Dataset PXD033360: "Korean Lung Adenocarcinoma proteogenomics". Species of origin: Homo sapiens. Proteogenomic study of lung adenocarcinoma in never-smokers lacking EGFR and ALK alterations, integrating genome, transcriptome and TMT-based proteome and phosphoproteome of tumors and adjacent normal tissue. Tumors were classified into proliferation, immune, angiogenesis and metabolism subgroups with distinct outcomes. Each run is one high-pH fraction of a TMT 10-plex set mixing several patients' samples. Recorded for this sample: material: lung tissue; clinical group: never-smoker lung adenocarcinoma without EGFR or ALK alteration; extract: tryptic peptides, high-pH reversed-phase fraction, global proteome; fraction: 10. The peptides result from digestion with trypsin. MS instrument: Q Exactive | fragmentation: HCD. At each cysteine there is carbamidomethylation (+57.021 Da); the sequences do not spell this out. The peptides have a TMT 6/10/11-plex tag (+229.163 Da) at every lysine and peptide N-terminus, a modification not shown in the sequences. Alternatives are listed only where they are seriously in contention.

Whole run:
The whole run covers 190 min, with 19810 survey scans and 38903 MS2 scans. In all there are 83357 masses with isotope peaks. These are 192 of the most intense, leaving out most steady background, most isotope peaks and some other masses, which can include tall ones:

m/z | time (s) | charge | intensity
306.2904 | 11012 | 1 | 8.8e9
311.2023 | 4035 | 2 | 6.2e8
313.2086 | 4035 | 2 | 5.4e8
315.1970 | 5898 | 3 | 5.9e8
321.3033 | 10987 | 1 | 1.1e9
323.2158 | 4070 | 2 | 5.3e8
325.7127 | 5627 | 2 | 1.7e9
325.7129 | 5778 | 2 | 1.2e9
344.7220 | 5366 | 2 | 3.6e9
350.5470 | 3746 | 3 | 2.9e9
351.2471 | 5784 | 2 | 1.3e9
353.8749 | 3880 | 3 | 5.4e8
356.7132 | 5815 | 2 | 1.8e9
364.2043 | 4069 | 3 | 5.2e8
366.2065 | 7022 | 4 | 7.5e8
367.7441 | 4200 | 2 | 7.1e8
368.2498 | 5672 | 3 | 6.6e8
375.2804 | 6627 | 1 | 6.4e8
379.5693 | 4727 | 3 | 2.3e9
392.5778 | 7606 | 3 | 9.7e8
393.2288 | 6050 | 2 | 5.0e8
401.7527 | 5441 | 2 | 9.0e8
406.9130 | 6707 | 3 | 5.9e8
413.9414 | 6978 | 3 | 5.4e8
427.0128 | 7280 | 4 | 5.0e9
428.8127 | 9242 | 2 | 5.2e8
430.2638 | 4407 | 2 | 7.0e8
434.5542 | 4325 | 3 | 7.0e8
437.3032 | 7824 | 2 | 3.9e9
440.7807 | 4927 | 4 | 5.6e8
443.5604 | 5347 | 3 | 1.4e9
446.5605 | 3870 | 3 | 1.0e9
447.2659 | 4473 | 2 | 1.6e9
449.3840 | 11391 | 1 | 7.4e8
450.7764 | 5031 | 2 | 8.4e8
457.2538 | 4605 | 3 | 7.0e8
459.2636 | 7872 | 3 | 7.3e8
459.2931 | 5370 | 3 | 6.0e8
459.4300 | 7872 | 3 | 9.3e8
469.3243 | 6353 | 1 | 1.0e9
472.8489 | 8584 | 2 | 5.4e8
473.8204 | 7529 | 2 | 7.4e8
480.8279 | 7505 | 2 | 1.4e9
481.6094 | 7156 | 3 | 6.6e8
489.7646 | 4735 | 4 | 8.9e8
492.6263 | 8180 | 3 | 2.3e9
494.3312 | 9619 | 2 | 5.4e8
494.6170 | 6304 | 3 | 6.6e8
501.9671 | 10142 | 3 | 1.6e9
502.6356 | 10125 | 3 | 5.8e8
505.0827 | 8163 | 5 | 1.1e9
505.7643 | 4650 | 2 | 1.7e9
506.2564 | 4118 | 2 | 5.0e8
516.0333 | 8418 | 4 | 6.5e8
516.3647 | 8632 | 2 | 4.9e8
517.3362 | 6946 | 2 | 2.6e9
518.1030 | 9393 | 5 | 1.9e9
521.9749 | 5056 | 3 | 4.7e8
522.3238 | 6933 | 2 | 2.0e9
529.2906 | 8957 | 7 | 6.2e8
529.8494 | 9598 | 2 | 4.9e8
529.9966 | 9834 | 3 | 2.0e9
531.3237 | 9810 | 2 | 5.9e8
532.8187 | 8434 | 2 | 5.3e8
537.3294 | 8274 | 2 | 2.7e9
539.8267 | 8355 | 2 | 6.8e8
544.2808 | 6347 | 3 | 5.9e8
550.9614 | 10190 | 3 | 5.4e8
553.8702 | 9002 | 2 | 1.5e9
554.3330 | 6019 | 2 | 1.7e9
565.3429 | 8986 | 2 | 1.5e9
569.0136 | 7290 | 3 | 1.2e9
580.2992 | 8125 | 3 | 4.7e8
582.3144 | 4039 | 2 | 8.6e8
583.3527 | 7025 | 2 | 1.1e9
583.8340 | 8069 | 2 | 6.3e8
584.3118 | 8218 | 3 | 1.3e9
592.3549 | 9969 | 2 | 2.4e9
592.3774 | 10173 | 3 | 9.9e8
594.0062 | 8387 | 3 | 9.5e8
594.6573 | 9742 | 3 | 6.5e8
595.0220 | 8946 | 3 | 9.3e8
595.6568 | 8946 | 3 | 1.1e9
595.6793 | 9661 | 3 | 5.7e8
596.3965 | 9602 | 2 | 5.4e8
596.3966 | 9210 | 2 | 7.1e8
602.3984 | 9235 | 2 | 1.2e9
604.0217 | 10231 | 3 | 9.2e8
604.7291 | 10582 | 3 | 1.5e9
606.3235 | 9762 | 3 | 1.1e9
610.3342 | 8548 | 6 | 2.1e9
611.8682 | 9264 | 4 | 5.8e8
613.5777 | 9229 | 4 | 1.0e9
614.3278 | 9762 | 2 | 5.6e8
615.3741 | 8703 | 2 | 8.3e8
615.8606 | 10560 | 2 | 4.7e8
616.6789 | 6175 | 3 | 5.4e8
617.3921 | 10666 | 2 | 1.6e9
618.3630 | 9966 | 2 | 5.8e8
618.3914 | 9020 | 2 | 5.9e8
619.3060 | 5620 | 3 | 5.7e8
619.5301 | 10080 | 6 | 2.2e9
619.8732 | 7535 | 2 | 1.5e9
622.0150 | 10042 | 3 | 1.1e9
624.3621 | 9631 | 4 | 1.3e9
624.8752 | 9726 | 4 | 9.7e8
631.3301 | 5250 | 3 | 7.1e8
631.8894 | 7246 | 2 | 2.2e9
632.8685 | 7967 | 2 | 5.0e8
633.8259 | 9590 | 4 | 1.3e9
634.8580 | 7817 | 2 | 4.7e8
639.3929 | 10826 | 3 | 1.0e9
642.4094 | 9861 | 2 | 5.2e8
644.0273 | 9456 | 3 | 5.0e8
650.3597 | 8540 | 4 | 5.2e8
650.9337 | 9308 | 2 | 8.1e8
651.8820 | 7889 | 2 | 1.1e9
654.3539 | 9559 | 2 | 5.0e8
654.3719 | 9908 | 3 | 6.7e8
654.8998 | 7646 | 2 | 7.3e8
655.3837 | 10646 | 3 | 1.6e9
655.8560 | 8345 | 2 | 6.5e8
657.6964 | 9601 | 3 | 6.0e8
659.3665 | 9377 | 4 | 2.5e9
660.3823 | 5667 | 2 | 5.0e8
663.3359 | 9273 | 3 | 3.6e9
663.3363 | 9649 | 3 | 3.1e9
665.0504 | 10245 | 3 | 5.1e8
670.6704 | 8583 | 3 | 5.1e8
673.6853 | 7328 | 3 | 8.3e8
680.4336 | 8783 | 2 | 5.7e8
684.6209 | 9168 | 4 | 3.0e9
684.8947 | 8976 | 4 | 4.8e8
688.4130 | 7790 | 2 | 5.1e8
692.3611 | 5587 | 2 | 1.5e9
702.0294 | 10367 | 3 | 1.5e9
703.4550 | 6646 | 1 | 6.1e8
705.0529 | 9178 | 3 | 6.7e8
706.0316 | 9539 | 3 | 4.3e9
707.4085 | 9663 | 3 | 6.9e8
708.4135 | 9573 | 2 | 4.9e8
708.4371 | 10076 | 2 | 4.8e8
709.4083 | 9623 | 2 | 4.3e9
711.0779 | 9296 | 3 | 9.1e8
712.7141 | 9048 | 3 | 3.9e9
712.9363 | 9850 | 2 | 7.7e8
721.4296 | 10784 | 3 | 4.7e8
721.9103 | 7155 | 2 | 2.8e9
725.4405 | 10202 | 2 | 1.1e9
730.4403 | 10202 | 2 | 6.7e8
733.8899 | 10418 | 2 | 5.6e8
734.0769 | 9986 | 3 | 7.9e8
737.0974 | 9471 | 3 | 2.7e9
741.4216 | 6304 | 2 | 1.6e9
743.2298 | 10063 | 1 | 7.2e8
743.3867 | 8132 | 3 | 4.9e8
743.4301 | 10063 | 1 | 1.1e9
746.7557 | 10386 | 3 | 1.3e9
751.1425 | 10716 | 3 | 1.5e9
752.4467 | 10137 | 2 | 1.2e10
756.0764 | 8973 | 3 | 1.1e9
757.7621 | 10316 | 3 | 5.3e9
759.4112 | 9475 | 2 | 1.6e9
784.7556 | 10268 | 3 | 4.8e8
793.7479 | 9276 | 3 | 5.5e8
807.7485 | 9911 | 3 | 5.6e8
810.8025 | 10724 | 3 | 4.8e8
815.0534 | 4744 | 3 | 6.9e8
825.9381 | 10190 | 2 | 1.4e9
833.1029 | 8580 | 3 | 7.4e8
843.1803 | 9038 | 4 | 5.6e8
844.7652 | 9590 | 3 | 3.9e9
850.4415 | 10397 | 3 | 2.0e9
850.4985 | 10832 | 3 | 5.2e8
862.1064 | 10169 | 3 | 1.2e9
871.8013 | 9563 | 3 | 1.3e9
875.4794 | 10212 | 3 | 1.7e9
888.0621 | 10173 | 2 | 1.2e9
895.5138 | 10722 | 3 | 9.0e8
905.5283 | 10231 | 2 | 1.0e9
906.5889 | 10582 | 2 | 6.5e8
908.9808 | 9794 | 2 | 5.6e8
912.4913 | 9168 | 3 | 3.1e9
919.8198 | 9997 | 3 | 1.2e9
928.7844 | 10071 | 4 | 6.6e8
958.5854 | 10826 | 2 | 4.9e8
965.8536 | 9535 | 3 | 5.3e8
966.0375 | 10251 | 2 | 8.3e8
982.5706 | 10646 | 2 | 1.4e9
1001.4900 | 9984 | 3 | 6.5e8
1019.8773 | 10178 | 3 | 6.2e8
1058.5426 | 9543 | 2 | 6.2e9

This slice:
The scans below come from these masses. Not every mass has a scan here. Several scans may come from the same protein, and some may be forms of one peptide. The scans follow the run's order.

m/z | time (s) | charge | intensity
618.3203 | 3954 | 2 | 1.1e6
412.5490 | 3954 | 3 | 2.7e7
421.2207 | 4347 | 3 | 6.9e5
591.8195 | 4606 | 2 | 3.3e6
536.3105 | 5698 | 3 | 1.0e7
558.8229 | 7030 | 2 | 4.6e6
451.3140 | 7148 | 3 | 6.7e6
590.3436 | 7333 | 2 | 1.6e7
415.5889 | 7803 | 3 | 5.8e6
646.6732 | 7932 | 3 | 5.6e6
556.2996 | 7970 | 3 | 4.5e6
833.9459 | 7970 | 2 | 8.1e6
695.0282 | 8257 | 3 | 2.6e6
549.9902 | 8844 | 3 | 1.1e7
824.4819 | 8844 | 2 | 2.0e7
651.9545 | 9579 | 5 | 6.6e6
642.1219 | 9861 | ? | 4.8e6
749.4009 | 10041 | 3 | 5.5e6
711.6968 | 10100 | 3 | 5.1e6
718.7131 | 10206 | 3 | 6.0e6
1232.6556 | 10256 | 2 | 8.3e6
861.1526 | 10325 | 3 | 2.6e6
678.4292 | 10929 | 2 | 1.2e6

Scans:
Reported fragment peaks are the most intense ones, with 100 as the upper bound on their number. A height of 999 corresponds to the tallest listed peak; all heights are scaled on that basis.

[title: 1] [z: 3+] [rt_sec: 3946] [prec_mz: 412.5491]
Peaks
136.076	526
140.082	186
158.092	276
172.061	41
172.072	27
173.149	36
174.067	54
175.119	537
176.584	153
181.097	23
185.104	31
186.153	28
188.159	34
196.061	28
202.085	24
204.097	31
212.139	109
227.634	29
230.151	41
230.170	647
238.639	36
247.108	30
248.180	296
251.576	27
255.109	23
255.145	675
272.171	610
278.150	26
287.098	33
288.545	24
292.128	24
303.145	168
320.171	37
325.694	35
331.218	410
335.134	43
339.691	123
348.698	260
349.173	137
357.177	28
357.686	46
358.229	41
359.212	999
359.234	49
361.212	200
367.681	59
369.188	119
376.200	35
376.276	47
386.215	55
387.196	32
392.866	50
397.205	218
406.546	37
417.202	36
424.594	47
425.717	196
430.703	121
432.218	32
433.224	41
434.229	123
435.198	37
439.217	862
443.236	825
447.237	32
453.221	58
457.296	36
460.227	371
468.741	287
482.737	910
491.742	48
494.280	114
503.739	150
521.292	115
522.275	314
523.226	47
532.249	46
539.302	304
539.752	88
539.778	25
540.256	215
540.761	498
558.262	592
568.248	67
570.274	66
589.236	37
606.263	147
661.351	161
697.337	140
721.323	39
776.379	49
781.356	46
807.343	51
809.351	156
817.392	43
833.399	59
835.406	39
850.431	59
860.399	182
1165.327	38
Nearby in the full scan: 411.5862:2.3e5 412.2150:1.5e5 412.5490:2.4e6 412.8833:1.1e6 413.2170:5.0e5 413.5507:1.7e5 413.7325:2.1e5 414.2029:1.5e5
Possible sequences:
1. EYRDGNPR (confident)
Fragment matches:
immonium Y: 136.08
y1-NH3: 158.09
int. GN: 172.07
y1: 175.12
whole tag: 230.17
y2-NH3: 255.15
y2: 272.17
int. DGN: 287.10
int. YR: 320.17
a1: 331.22
b3++: 339.69
y6-NH3++: 349.17
y6++: 357.69
b1: 359.21
y3-NH3: 369.19
y3: 386.22
b4++: 397.21
parent-H2O+++: 406.55
b5-NH3++: 417.20
b5++: 425.72
y7-NH3++: 430.70
int. YRD: 435.20
y7++: 439.22
y4: 443.24
b6++: 482.74
a2: 494.28
b2: 522.28
y5-H2O: 540.26
y5: 558.26
b3-NH3: 661.35
y6-NH3: 697.34
b4-NH3: 776.38
b5-NH3: 833.40
b5: 850.43
y7-NH3: 860.40

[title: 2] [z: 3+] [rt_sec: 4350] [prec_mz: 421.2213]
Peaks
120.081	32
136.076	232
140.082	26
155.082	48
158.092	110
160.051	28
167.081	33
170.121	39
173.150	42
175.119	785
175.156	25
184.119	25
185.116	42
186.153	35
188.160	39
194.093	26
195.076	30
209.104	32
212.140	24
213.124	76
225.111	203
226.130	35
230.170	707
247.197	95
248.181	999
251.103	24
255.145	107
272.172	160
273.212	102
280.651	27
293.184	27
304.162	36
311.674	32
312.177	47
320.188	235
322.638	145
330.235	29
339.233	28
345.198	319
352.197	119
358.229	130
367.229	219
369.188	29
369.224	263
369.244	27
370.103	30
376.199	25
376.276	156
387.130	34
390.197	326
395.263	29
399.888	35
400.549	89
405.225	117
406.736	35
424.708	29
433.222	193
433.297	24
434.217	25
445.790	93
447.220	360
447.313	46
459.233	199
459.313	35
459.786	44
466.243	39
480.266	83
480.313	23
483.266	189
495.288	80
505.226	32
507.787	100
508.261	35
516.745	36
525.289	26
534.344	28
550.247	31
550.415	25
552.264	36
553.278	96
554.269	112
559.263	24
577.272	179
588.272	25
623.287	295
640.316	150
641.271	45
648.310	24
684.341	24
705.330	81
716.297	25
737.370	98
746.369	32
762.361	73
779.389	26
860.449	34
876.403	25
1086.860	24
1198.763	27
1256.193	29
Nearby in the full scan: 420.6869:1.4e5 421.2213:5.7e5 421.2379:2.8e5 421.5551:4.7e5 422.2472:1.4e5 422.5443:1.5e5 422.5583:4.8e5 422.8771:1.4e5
Possible sequences:
1. DYDRNPPR (confident)
Fragment matches:
immonium Y: 136.08
y1-NH3: 158.09
y1: 175.12
y3++: 185.12
whole tag: 230.17
y2-NH3: 255.15
y2: 272.17
y5-NH3++: 311.67
y5++: 320.19
b1: 345.20
y3-NH3: 352.20
y6-NH3++: 369.19
y3: 369.22
b4++: 390.20
b5++: 447.22
y7++: 459.23
y4-NH3: 466.24
a2: 480.27
y4: 483.27
b2: 508.26
b3: 623.29
y6-NH3: 737.37
b4-NH3: 762.36
b4: 779.39
b5-NH3: 876.40

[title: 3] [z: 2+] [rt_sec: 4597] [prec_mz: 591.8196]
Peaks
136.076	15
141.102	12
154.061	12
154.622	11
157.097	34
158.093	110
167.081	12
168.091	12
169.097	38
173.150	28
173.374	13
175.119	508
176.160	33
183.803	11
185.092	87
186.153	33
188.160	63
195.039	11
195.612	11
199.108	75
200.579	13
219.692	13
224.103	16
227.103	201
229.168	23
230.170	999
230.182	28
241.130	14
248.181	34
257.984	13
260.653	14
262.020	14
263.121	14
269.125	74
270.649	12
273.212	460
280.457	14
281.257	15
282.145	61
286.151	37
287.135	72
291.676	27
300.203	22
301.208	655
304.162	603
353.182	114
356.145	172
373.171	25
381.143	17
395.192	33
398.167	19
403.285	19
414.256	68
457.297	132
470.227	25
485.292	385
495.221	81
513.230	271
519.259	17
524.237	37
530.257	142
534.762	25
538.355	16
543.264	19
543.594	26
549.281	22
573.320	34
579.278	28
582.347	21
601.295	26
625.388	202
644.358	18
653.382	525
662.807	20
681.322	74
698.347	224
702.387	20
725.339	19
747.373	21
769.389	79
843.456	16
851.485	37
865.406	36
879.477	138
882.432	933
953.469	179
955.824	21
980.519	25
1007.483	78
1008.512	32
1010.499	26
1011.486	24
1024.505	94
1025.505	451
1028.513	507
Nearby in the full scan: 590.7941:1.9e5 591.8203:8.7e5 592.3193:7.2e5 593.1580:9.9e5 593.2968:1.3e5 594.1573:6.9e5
Possible sequences:
1. AP(+15.99)APAPEER (probable)
Fragment matches:
int. AP-CO: 141.10
int. P(+15.99)A-CO: 157.10
y1-NH3: 158.09
int. AP: 169.10
y1: 175.12
int. P(+15.99)A: 185.09
int. PE-CO: 199.11
int. PE: 227.10
whole tag: 230.17
a1: 273.21
int. P(+15.99)AP: 282.15
y2-H2O: 286.15
y2-NH3: 287.14
b1: 301.21
y2: 304.16
int. P(+15.99)APA: 353.18
int. PEE: 356.15
int. PAPE: 395.19
b2: 414.26
a3: 457.30
b3: 485.29
y4-NH3: 513.23
int. PAPEE: 524.24
y4: 530.26
int. P(+15.99)APAPE: 579.28
b4: 582.35
y5: 601.30
a5: 625.39
b5: 653.38
y6-NH3: 681.32
y6: 698.35
y7: 769.39
a7: 851.49
y8-NH3: 865.41
b7: 879.48
y8: 882.43
a8: 980.52
b8: 1008.51

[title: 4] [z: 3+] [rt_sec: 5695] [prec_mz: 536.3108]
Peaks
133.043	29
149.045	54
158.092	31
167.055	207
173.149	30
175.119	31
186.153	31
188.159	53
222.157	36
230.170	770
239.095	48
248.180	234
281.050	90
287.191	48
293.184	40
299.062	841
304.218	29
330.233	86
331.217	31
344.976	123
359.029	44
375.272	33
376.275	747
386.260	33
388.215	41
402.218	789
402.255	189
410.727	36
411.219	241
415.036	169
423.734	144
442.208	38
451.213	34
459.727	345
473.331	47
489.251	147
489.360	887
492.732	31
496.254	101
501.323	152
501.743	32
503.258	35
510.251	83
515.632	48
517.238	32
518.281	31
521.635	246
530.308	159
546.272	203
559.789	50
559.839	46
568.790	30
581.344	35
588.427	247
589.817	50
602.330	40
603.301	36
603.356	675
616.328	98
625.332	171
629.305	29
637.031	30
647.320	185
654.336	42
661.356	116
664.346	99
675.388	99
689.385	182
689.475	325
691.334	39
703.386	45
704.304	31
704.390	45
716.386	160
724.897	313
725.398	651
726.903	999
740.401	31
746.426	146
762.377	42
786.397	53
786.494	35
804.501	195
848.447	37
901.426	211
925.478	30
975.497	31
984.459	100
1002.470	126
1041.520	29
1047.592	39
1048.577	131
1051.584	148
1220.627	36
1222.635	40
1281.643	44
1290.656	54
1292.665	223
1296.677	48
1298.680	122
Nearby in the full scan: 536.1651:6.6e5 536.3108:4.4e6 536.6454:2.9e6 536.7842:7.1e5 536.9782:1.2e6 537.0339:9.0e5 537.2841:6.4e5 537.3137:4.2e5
Possible sequences:
1. GDSGTRDTVLK (confident)
Fragment matches:
whole tag: 230.17
b1: 287.19
y1: 376.28
b2: 402.22
b7-NH3++: 451.21
b7++: 459.73
b3: 489.25
y2: 489.36
b8-NH3++: 501.74
b8++: 510.25
a4: 518.28
parent-H2O+++: 530.31
b4: 546.27
b9++: 559.79
y8++: 559.84
y3: 588.43
y9++: 603.36
b10++: 616.33
b5-H2O: 629.31
b5: 647.32
y4: 689.48
b6-NH3: 786.40
y5-H2O: 786.49
y5: 804.50
b7-NH3: 901.43
b8-NH3: 1002.47

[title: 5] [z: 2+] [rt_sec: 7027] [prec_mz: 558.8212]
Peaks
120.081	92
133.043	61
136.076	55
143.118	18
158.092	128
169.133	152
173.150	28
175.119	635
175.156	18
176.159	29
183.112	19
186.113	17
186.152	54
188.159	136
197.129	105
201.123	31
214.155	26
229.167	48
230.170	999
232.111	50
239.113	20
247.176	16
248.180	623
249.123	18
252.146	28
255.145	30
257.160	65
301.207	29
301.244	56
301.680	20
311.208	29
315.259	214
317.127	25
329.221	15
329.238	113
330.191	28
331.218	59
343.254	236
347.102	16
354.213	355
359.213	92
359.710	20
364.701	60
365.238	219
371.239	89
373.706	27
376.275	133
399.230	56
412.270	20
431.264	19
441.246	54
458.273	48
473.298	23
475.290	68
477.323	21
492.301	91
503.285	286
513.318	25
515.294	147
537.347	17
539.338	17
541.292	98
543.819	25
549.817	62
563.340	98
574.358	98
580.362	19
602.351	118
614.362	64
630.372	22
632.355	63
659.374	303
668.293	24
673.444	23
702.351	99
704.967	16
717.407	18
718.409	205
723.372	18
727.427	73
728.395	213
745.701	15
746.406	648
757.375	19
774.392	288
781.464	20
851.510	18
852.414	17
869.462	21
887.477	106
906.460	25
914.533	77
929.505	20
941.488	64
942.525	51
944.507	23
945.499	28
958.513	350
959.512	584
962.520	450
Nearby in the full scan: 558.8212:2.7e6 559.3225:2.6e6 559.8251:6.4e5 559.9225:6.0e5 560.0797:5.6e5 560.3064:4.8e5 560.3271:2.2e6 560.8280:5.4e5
Possible sequences:
1. LCVGSPVR (confident)
Fragment matches:
immonium C(cam): 133.04
y1-NH3: 158.09
y1: 175.12
whole tag: 230.17
y2-NH3: 257.16
a1: 315.26
int. CVG: 317.13
b1: 343.25
y3-NH3: 354.21
y3: 371.24
y4-NH3: 441.25
y4: 458.27
a2: 475.29
b2: 503.29
y5: 515.29
parent-H2O++: 549.82
a3: 574.36
b3: 602.35
y6: 614.36
b4: 659.37
a5: 718.41
b5-H2O: 728.40
b5: 746.41
y7: 774.39
a7: 914.53
b7: 942.53

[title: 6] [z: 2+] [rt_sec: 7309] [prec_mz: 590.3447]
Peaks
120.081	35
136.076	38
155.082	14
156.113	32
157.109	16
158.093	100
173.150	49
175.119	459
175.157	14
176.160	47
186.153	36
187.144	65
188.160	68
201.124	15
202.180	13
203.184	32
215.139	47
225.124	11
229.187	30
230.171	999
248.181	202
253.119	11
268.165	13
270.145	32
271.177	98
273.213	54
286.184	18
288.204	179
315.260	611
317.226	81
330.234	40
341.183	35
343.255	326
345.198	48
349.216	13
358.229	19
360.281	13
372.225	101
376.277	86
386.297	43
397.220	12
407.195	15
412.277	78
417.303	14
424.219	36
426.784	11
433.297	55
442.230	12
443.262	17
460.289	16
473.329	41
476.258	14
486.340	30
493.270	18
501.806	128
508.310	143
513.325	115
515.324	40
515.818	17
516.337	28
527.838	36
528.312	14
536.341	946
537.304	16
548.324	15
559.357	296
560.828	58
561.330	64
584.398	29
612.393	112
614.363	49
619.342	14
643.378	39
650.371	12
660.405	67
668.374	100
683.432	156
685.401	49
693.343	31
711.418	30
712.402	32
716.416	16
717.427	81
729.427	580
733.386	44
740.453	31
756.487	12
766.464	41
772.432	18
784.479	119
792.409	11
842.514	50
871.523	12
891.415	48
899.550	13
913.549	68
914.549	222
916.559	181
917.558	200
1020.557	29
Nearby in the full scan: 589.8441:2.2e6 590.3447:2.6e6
Possible sequences: unassigned

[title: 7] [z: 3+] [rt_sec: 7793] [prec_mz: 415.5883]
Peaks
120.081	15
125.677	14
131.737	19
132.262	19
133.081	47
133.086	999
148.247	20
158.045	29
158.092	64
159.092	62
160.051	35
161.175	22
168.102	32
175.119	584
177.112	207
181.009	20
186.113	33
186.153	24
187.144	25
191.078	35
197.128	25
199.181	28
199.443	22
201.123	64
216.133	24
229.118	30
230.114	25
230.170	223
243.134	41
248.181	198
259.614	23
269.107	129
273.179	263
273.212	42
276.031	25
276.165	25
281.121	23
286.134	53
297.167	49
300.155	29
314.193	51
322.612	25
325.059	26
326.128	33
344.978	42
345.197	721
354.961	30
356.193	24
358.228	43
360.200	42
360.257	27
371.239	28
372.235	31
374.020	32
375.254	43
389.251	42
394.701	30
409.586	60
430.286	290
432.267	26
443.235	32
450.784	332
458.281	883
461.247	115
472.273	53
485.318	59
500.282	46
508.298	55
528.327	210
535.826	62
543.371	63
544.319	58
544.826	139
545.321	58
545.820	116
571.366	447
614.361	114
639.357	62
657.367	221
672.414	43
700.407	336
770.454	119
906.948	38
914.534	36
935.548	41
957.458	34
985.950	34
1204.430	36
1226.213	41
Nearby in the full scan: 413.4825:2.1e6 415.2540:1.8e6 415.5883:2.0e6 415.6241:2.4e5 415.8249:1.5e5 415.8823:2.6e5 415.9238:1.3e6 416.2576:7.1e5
Possible sequences:
1. DLLELTRR (confident)
Fragment matches:
y1-NH3: 158.09
y1: 175.12
whole tag: 230.17
int. LE: 243.13
y4++: 273.18
y2-NH3: 314.19
b1: 345.20
int. LTR: 371.24
parent-H2O+++: 409.59
a2: 430.29
y3: 432.27
y7++: 450.78
b2: 458.28
int. ELTR: 500.28
y4-NH3: 528.33
b7++: 535.83
a3: 543.37
b3: 571.37
y5-NH3: 657.37
a4: 672.41
b4: 700.41
y6-NH3: 770.45
b6: 914.53

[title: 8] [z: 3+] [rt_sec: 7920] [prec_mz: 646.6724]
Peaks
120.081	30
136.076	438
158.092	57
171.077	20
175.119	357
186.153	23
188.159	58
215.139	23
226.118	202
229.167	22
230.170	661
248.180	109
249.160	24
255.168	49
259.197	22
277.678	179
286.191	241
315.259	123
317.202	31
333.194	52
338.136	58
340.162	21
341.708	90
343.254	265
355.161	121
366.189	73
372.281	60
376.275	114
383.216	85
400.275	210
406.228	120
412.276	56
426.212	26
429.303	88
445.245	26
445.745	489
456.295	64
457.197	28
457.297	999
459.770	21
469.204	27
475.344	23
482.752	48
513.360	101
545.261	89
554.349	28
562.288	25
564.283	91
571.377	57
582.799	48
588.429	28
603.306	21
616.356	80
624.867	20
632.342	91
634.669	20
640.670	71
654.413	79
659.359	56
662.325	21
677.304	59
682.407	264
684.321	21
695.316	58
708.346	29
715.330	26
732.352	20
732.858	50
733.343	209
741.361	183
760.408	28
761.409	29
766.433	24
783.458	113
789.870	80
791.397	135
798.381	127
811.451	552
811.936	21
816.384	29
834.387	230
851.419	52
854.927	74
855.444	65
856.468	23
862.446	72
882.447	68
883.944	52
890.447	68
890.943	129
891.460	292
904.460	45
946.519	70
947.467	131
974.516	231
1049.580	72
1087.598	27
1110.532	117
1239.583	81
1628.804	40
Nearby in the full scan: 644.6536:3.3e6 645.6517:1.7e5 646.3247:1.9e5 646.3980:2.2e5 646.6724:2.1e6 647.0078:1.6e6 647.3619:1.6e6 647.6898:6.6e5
Possible sequences:
1. LNPQEYLTSTACRR (confident)
Fragment matches:
immonium Y: 136.08
y1-NH3: 158.09
y1: 175.12
int. LT: 215.14
int. PQ: 226.12
whole tag: 230.17
a1: 315.26
int. NPQ: 340.16
b1: 343.25
int. PQE: 355.16
y7++: 426.21
a2: 429.30
b2: 457.30
int. NPQE: 469.20
y8++: 482.75
y4-NH3: 545.26
b3: 554.35
y4: 562.29
y9++: 564.28
parent-H2O+++: 640.67
a4: 654.41
b4: 682.41
y11-NH3++: 684.32
y6-H2O: 732.35
y6-NH3: 733.34
y12++: 741.36
a5: 783.46
y13-NH3++: 789.87
y13++: 798.38
b5: 811.45
y7-NH3: 834.39
y7: 851.42
b13++: 882.45
a6: 946.52
y8-NH3: 947.47
b6: 974.52
b7: 1087.60
y9-NH3: 1110.53
y10-NH3: 1239.58

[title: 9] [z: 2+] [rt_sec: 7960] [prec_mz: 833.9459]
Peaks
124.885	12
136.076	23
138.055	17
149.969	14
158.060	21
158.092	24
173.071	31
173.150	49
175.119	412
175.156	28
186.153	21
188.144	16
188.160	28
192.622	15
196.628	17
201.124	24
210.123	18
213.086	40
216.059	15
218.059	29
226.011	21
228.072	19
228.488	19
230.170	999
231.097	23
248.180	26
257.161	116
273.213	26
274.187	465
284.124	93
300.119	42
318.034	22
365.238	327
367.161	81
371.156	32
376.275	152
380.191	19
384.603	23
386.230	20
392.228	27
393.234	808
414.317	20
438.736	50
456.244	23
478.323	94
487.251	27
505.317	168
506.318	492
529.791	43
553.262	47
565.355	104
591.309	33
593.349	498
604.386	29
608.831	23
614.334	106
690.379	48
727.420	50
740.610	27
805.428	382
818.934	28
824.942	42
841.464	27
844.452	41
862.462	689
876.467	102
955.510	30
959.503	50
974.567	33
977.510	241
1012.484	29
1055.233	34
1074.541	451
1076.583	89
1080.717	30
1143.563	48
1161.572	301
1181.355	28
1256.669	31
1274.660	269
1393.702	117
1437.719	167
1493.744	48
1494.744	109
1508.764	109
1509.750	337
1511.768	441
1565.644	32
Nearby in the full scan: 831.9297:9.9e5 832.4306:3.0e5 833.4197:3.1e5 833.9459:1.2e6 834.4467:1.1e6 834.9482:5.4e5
Possible sequences:
1. YLSPDATVSTEVR (confident)
Fragment matches:
immonium Y: 136.08
y1-NH3: 158.09
y1: 175.12
int. LS: 201.12
int. PD: 213.09
whole tag: 230.17
int. TE: 231.10
y2-NH3: 257.16
y2: 274.19
int. PDA: 284.12
int. SPD: 300.12
a1: 365.24
int. SPDA: 371.16
b1: 393.23
a2: 478.32
y4-NH3: 487.25
b2: 506.32
a3: 565.36
y5: 591.31
b3: 593.35
y6: 690.38
b5: 805.43
parent-H2O++: 824.94
y8-H2O: 844.45
y8: 862.46
b6: 876.47
b7-H2O: 959.50
b7: 977.51
y10: 1074.54
b8: 1076.58
y11-H2O: 1143.56
y11: 1161.57
y12: 1274.66
b11: 1393.70

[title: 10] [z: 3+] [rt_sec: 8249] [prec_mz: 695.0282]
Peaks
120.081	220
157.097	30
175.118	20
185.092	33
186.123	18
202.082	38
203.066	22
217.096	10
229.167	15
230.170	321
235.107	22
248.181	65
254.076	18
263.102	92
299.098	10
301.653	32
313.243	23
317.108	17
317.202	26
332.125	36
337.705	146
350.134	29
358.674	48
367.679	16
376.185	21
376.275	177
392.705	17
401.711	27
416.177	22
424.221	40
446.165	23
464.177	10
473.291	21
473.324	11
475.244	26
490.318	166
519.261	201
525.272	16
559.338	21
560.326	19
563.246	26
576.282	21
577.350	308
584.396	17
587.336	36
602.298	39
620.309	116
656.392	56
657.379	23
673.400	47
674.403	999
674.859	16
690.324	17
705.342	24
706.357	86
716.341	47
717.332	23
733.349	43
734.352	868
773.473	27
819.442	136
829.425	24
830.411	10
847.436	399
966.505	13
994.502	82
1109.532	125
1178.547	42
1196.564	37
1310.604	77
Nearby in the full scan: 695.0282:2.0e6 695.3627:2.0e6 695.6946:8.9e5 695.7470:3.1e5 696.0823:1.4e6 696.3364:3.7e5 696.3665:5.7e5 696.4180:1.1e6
Possible sequences:
1. SSDTNIFDSNVPSNK (confident)
Fragment matches:
immonium F: 120.08
int. PS-CO: 157.10
int. PS: 185.09
int. SN: 202.08
int. SD: 203.07
whole tag: 230.17
int. FD-CO: 235.11
int. FD: 263.10
int. DSN-H2O: 299.10
int. DSN: 317.11
b1: 317.20
int. FDS-H2O: 332.13
y4++: 337.71
int. FDS: 350.13
int. IFD: 376.19
y1: 376.28
int. DSNV: 416.18
int. FDSN: 464.18
y2-NH3: 473.29
y2: 490.32
b3: 519.26
y3-H2O: 559.34
y3-NH3: 560.33
y3: 577.35
b4-H2O: 602.30
b4: 620.31
y4-H2O: 656.39
y4-NH3: 657.38
y4: 674.40
a5: 706.36
b5-H2O: 716.34
b5-NH3: 717.33
b5: 734.35
y5: 773.47
a6: 819.44
b6-H2O: 829.43
b6-NH3: 830.41
b6: 847.44
a7: 966.51
b7: 994.50
b8: 1109.53
b9-H2O: 1178.55
b9: 1196.56
b10: 1310.60

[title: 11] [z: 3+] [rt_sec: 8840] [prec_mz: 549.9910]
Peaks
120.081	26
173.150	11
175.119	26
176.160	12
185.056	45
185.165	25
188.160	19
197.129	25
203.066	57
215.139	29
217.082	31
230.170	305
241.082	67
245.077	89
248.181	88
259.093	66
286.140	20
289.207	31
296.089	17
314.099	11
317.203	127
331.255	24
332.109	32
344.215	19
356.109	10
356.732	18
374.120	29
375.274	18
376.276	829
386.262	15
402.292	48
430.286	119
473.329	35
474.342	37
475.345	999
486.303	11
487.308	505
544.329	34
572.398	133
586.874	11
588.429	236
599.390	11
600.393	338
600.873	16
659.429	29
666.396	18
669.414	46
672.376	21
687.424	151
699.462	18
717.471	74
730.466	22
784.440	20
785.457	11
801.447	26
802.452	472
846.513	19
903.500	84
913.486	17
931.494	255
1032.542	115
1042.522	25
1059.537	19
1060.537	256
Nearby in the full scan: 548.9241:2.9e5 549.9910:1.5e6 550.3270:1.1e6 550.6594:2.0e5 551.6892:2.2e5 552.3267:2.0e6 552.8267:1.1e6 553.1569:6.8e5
Possible sequences:
1. SLGLSDEEIVK (confident)
Fragment matches:
int. SD-H2O: 185.06
int. SD: 203.07
int. DE-CO: 217.08
whole tag: 230.17
int. EE-H2O: 241.08
int. DE: 245.08
int. EE: 259.09
a1: 289.21
int. SDE-H2O: 314.10
b1: 317.20
int. SDE: 332.11
int. DEE-H2O: 356.11
int. DEE: 374.12
y1: 376.28
a2: 402.29
b2: 430.29
y2: 475.35
b3: 487.31
a4: 572.40
y3: 588.43
b4: 600.39
a5: 659.43
b5-H2O: 669.41
b5: 687.42
y4-H2O: 699.46
y4: 717.47
b6-H2O: 784.44
b6: 802.45
y5: 846.51
a7: 903.50
b7-H2O: 913.49
b7: 931.49
a8: 1032.54
b8-H2O: 1042.52
b8: 1060.54

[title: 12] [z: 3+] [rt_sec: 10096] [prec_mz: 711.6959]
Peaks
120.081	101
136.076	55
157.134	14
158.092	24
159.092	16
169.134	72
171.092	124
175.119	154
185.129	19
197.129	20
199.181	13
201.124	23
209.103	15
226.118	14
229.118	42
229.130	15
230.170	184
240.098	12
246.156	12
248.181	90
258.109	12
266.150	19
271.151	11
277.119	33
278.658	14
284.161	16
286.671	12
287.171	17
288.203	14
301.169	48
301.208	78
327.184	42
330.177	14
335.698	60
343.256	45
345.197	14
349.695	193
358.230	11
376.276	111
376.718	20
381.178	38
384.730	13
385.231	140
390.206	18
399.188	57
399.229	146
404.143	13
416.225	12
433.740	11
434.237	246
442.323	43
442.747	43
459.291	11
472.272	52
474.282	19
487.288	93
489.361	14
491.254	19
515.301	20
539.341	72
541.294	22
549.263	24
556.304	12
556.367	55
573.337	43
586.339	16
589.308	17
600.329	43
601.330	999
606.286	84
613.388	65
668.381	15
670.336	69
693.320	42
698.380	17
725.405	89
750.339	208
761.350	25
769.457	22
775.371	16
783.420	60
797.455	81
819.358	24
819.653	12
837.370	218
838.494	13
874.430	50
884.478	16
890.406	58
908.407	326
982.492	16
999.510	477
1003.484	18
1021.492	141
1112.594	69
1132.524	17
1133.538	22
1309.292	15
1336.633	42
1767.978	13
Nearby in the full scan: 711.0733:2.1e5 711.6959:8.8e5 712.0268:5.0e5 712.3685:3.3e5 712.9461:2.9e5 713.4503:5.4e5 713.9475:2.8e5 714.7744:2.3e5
Possible sequences:
1. AWNPVSDLLASGSGDSTAR (confident)
Fragment matches:
int. LA-CO: 157.13
y1-NH3: 158.09
immonium W: 159.09
int. PV-CO: 169.13
y1: 175.12
int. LA: 185.13
int. PV: 197.13
int. DL-CO: 201.12
int. DL: 229.12
y2-NH3: 229.13
whole tag: 230.17
y2: 246.16
int. PVS-H2O: 266.15
int. PVS: 284.16
b1: 301.21
y3-NH3: 330.18
int. PVSD: 399.19
y4-H2O: 416.23
y4: 434.24
a2: 459.29
b2: 487.29
y5: 549.26
a3: 573.34
b3: 601.33
y6: 606.29
y7: 693.32
b4: 698.38
y8: 750.34
a5: 769.46
b5: 797.46
y9-H2O: 819.36
y9: 837.37
b6: 884.48
y10: 908.41
b7-NH3: 982.49
b7: 999.51
y11-H2O: 1003.48
y11: 1021.49
b8: 1112.59
y14: 1336.63

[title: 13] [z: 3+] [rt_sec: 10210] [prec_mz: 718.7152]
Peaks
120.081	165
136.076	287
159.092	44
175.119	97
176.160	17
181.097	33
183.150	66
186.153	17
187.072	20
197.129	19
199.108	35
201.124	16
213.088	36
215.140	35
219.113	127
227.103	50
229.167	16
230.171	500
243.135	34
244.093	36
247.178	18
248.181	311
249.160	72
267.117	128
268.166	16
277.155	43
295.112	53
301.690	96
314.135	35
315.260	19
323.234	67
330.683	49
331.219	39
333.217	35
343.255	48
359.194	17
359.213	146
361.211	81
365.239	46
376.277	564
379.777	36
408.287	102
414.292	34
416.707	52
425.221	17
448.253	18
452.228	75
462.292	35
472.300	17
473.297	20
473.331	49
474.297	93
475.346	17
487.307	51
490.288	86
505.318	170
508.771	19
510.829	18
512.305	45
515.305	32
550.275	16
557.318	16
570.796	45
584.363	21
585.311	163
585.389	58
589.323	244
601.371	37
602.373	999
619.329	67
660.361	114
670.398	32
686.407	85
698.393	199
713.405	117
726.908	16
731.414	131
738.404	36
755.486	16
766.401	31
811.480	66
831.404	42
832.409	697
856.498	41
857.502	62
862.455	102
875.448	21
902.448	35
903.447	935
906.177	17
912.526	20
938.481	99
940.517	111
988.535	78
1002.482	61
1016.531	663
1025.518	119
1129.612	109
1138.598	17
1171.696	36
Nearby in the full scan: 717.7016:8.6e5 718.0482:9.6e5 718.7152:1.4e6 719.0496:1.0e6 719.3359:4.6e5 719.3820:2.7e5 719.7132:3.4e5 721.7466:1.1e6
Possible sequences:
1. MIDAGDALIYMEPEK (confident)
Fragment matches:
immonium Y: 136.08
int. DA: 187.07
int. EP-CO: 199.11
int. EP: 227.10
whole tag: 230.17
int. DAG: 244.09
int. IY-CO: 249.16
int. YM-CO: 267.12
int. IY: 277.16
int. YM: 295.11
y3++: 301.69
a1: 333.22
b1: 361.21
y1: 376.28
b2: 474.30
y2-H2O: 487.31
y2: 505.32
y3-H2O: 584.36
b3: 589.32
y3: 602.37
b4: 660.36
y4-H2O: 713.41
y4: 731.41
b6: 832.41
y5: 862.46
a7: 875.45
b7: 903.45
a8: 988.54
b8: 1016.53
y6: 1025.52
b9: 1129.61
y7: 1138.60

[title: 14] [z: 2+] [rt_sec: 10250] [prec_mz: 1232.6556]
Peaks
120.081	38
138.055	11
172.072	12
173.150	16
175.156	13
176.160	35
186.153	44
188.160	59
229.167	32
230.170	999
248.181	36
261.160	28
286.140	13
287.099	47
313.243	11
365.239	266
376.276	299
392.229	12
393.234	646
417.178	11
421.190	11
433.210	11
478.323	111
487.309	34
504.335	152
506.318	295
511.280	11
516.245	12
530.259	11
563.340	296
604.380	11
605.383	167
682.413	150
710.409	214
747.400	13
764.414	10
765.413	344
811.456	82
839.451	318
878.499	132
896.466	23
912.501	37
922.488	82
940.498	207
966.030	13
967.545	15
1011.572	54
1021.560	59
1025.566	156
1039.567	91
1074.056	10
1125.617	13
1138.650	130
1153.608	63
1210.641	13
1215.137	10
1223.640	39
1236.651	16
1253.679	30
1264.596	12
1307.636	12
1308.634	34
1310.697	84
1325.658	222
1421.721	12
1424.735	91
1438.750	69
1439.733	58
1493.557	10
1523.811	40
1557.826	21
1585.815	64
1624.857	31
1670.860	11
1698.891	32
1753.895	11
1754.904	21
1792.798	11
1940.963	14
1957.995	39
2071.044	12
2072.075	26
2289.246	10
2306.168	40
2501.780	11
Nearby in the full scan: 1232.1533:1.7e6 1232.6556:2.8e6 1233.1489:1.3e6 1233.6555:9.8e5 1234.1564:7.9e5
Possible sequences:
1. YIGFETVNGDIFICTQK isolated at M+1 (confident)
Fragment matches:
immonium F: 120.08
int. NG: 172.07
whole tag: 230.17
int. IF: 261.16
int. GDI: 286.14
int. NGD: 287.10
a1: 365.24
y1: 376.28
b1: 393.23
int. FIC: 421.19
int. GDIF: 433.21
a2: 478.32
y2-NH3: 487.31
y2: 504.34
b2: 506.32
b3: 563.34
y3: 605.38
a4: 682.41
b4: 710.41
y4-H2O: 747.40
y4: 765.41
a5: 811.46
b5: 839.45
y5: 878.50
a6: 912.50
b6-H2O: 922.49
b6: 940.50
a7: 1011.57
b7-H2O: 1021.56
y6: 1025.57
b7: 1039.57
a8: 1125.62
y7: 1138.65
b8: 1153.61
b9: 1210.64
parent-NH3++: 1223.64
y8-NH3: 1236.65
y8: 1253.68
b10-NH3: 1308.63
y9: 1310.70
b10: 1325.66
b11-NH3: 1421.72
y10: 1424.74
b11: 1438.75
y11: 1523.81
a12: 1557.83
b12: 1585.82
y12: 1624.86
b13: 1698.89
y13: 1753.90
y13 isotope: 1754.90
y15-NH3: 1940.96
y15: 1958.00

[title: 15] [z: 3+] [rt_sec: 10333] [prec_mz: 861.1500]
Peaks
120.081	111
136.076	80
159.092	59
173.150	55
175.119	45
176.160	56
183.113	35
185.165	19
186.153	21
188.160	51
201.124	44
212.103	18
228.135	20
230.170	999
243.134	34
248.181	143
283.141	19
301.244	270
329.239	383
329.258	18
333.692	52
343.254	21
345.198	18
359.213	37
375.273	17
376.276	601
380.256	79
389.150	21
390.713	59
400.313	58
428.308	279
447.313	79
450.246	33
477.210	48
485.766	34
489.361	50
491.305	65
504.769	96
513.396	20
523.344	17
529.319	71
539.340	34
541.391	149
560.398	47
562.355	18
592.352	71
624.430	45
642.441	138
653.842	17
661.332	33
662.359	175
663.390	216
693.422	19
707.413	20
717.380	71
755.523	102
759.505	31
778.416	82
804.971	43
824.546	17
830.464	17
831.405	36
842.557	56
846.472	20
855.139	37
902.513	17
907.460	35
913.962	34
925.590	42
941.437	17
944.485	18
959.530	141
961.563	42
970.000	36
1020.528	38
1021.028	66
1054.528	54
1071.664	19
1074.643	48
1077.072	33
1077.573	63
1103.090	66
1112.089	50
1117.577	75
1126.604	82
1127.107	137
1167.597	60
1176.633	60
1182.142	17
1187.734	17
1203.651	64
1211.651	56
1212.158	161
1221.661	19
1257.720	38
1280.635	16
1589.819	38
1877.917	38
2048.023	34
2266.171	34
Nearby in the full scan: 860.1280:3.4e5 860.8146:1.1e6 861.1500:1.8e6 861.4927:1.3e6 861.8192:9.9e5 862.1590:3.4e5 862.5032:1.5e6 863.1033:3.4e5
Possible sequences:
1. VVLTLSTQADRLFEDATDK isolated at M+1 (confident)
Fragment matches:
immonium F: 120.08
int. LS-H2O: 183.11
int. LS: 201.12
whole tag: 230.17
a1: 301.24
b1: 329.24
y1: 376.28
a2: 400.31
b2: 428.31
y2: 491.31
a3: 513.40
b3: 541.39
y3: 592.35
b4-H2O: 624.43
b4: 642.44
y9-NH3++: 653.84
y9++: 662.36
y4: 663.39
b11++: 707.41
b5: 755.52
y5: 778.42
b6-H2O: 824.55
b6: 842.56
parent-NH3+++: 855.14
y6: 907.46
b7-H2O: 925.59
b15++: 959.53
y15++: 970.00
y16++: 1020.53
y16++ isotope: 1021.03
y7: 1054.53
b8: 1071.66
y17++: 1077.07
y17++ isotope: 1077.57
b18++: 1103.09
y18++: 1126.60
y18++ isotope: 1127.11
b10: 1257.72

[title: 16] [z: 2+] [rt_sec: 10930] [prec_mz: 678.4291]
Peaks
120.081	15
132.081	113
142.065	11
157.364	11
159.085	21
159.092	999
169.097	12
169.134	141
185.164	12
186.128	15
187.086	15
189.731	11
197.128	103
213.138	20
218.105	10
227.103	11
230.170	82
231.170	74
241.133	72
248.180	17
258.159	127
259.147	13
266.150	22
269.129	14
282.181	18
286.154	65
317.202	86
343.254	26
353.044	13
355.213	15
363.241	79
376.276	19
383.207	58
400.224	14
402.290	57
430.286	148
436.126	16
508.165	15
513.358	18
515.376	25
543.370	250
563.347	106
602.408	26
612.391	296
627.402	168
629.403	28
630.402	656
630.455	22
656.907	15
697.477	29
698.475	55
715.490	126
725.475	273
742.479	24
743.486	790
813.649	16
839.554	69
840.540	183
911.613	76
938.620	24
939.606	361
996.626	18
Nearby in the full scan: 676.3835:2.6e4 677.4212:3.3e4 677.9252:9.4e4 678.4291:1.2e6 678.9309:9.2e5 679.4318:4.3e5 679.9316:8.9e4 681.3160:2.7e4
Possible sequences:
1. SLLSLPVWVL (confident)
Fragment matches:
immonium W: 159.09
int. PV-CO: 169.13
int. PV: 197.13
whole tag: 230.17
y2: 231.17
int. VW-CO: 258.16
int. VW: 286.15
b1: 317.20
int. PVW: 383.21
a2: 402.29
b2: 430.29
a3: 515.38
b3: 543.37
a4: 602.41
b4-H2O: 612.39
b4: 630.40
a5: 715.49
b5-H2O: 725.48
b5: 743.49
b6: 840.54
a7: 911.61
b7: 939.61

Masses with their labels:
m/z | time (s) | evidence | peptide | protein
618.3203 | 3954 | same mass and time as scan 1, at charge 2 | EYRDGNPR | AEBP1
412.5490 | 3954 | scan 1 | EYRDGNPR | AEBP1
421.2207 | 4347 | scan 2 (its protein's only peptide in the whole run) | DYDRNPPR | RBM26 (rests on one peptide)
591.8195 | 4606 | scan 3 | AP(+15.99)APAPEER | AEBP1
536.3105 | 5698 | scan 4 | GDSGTRDTVLK | HUWE1
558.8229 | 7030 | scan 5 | LCVGSPVR | HUWE1
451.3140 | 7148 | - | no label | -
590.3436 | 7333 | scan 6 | no label | -
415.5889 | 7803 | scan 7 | DLLELTRR | NCF4
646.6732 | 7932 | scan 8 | LNPQEYLTSTACRR | SMARCC1 (or a close relative)
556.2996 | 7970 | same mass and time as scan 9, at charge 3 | YLSPDATVSTEVR | AEBP1
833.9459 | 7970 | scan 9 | YLSPDATVSTEVR | AEBP1
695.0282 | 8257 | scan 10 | SSDTNIFDSNVPSNK | ZC3H14
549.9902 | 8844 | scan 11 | SLGLSDEEIVK | LARS1
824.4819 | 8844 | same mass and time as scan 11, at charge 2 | SLGLSDEEIVK | LARS1
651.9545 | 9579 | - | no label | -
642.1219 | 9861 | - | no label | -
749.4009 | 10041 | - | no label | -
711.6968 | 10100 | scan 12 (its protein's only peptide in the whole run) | AWNPVSDLLASGSGDSTAR | TBL1X (or a close relative) (rests on one peptide)
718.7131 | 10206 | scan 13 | MIDAGDALIYMEPEK | LARS1
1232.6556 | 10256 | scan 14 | YIGFETVNGDIFICTQK isolated at M+1 | LARS1
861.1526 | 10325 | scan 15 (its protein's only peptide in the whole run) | VVLTLSTQADRLFEDATDK isolated at M+1 | ARFGEF3 (rests on one peptide)
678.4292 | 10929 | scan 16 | SLLSLPVWVL | NCF4

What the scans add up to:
- Scans 1, 3 and 9: 3 peptides of Adipocyte enhancer-binding protein 1 (AEBP1, Q8IUX7). These scans cover residues 278-286, 645-652 and 733-745 of its 1158 residues.
- Scans 4 and 5: 2 peptides of E3 ubiquitin-protein ligase HUWE1 (HUWE1, Q7Z6Z7). These scans cover residues 1073-1080 and 3611-3621 of its 4374 residues.
- Scans 7 and 16: 2 peptides of Neutrophil cytosol factor 4 (NCF4, Q15080). These scans cover residues 115-124 and 269-276 of its 339 residues.
- Scans 11, 13 and 14: 3 peptides of Leucine--tRNA ligase, cytoplasmic (LARS1, Q9P2J5). These scans cover residues 163-173, 313-329 and 498-512 of its 1176 residues.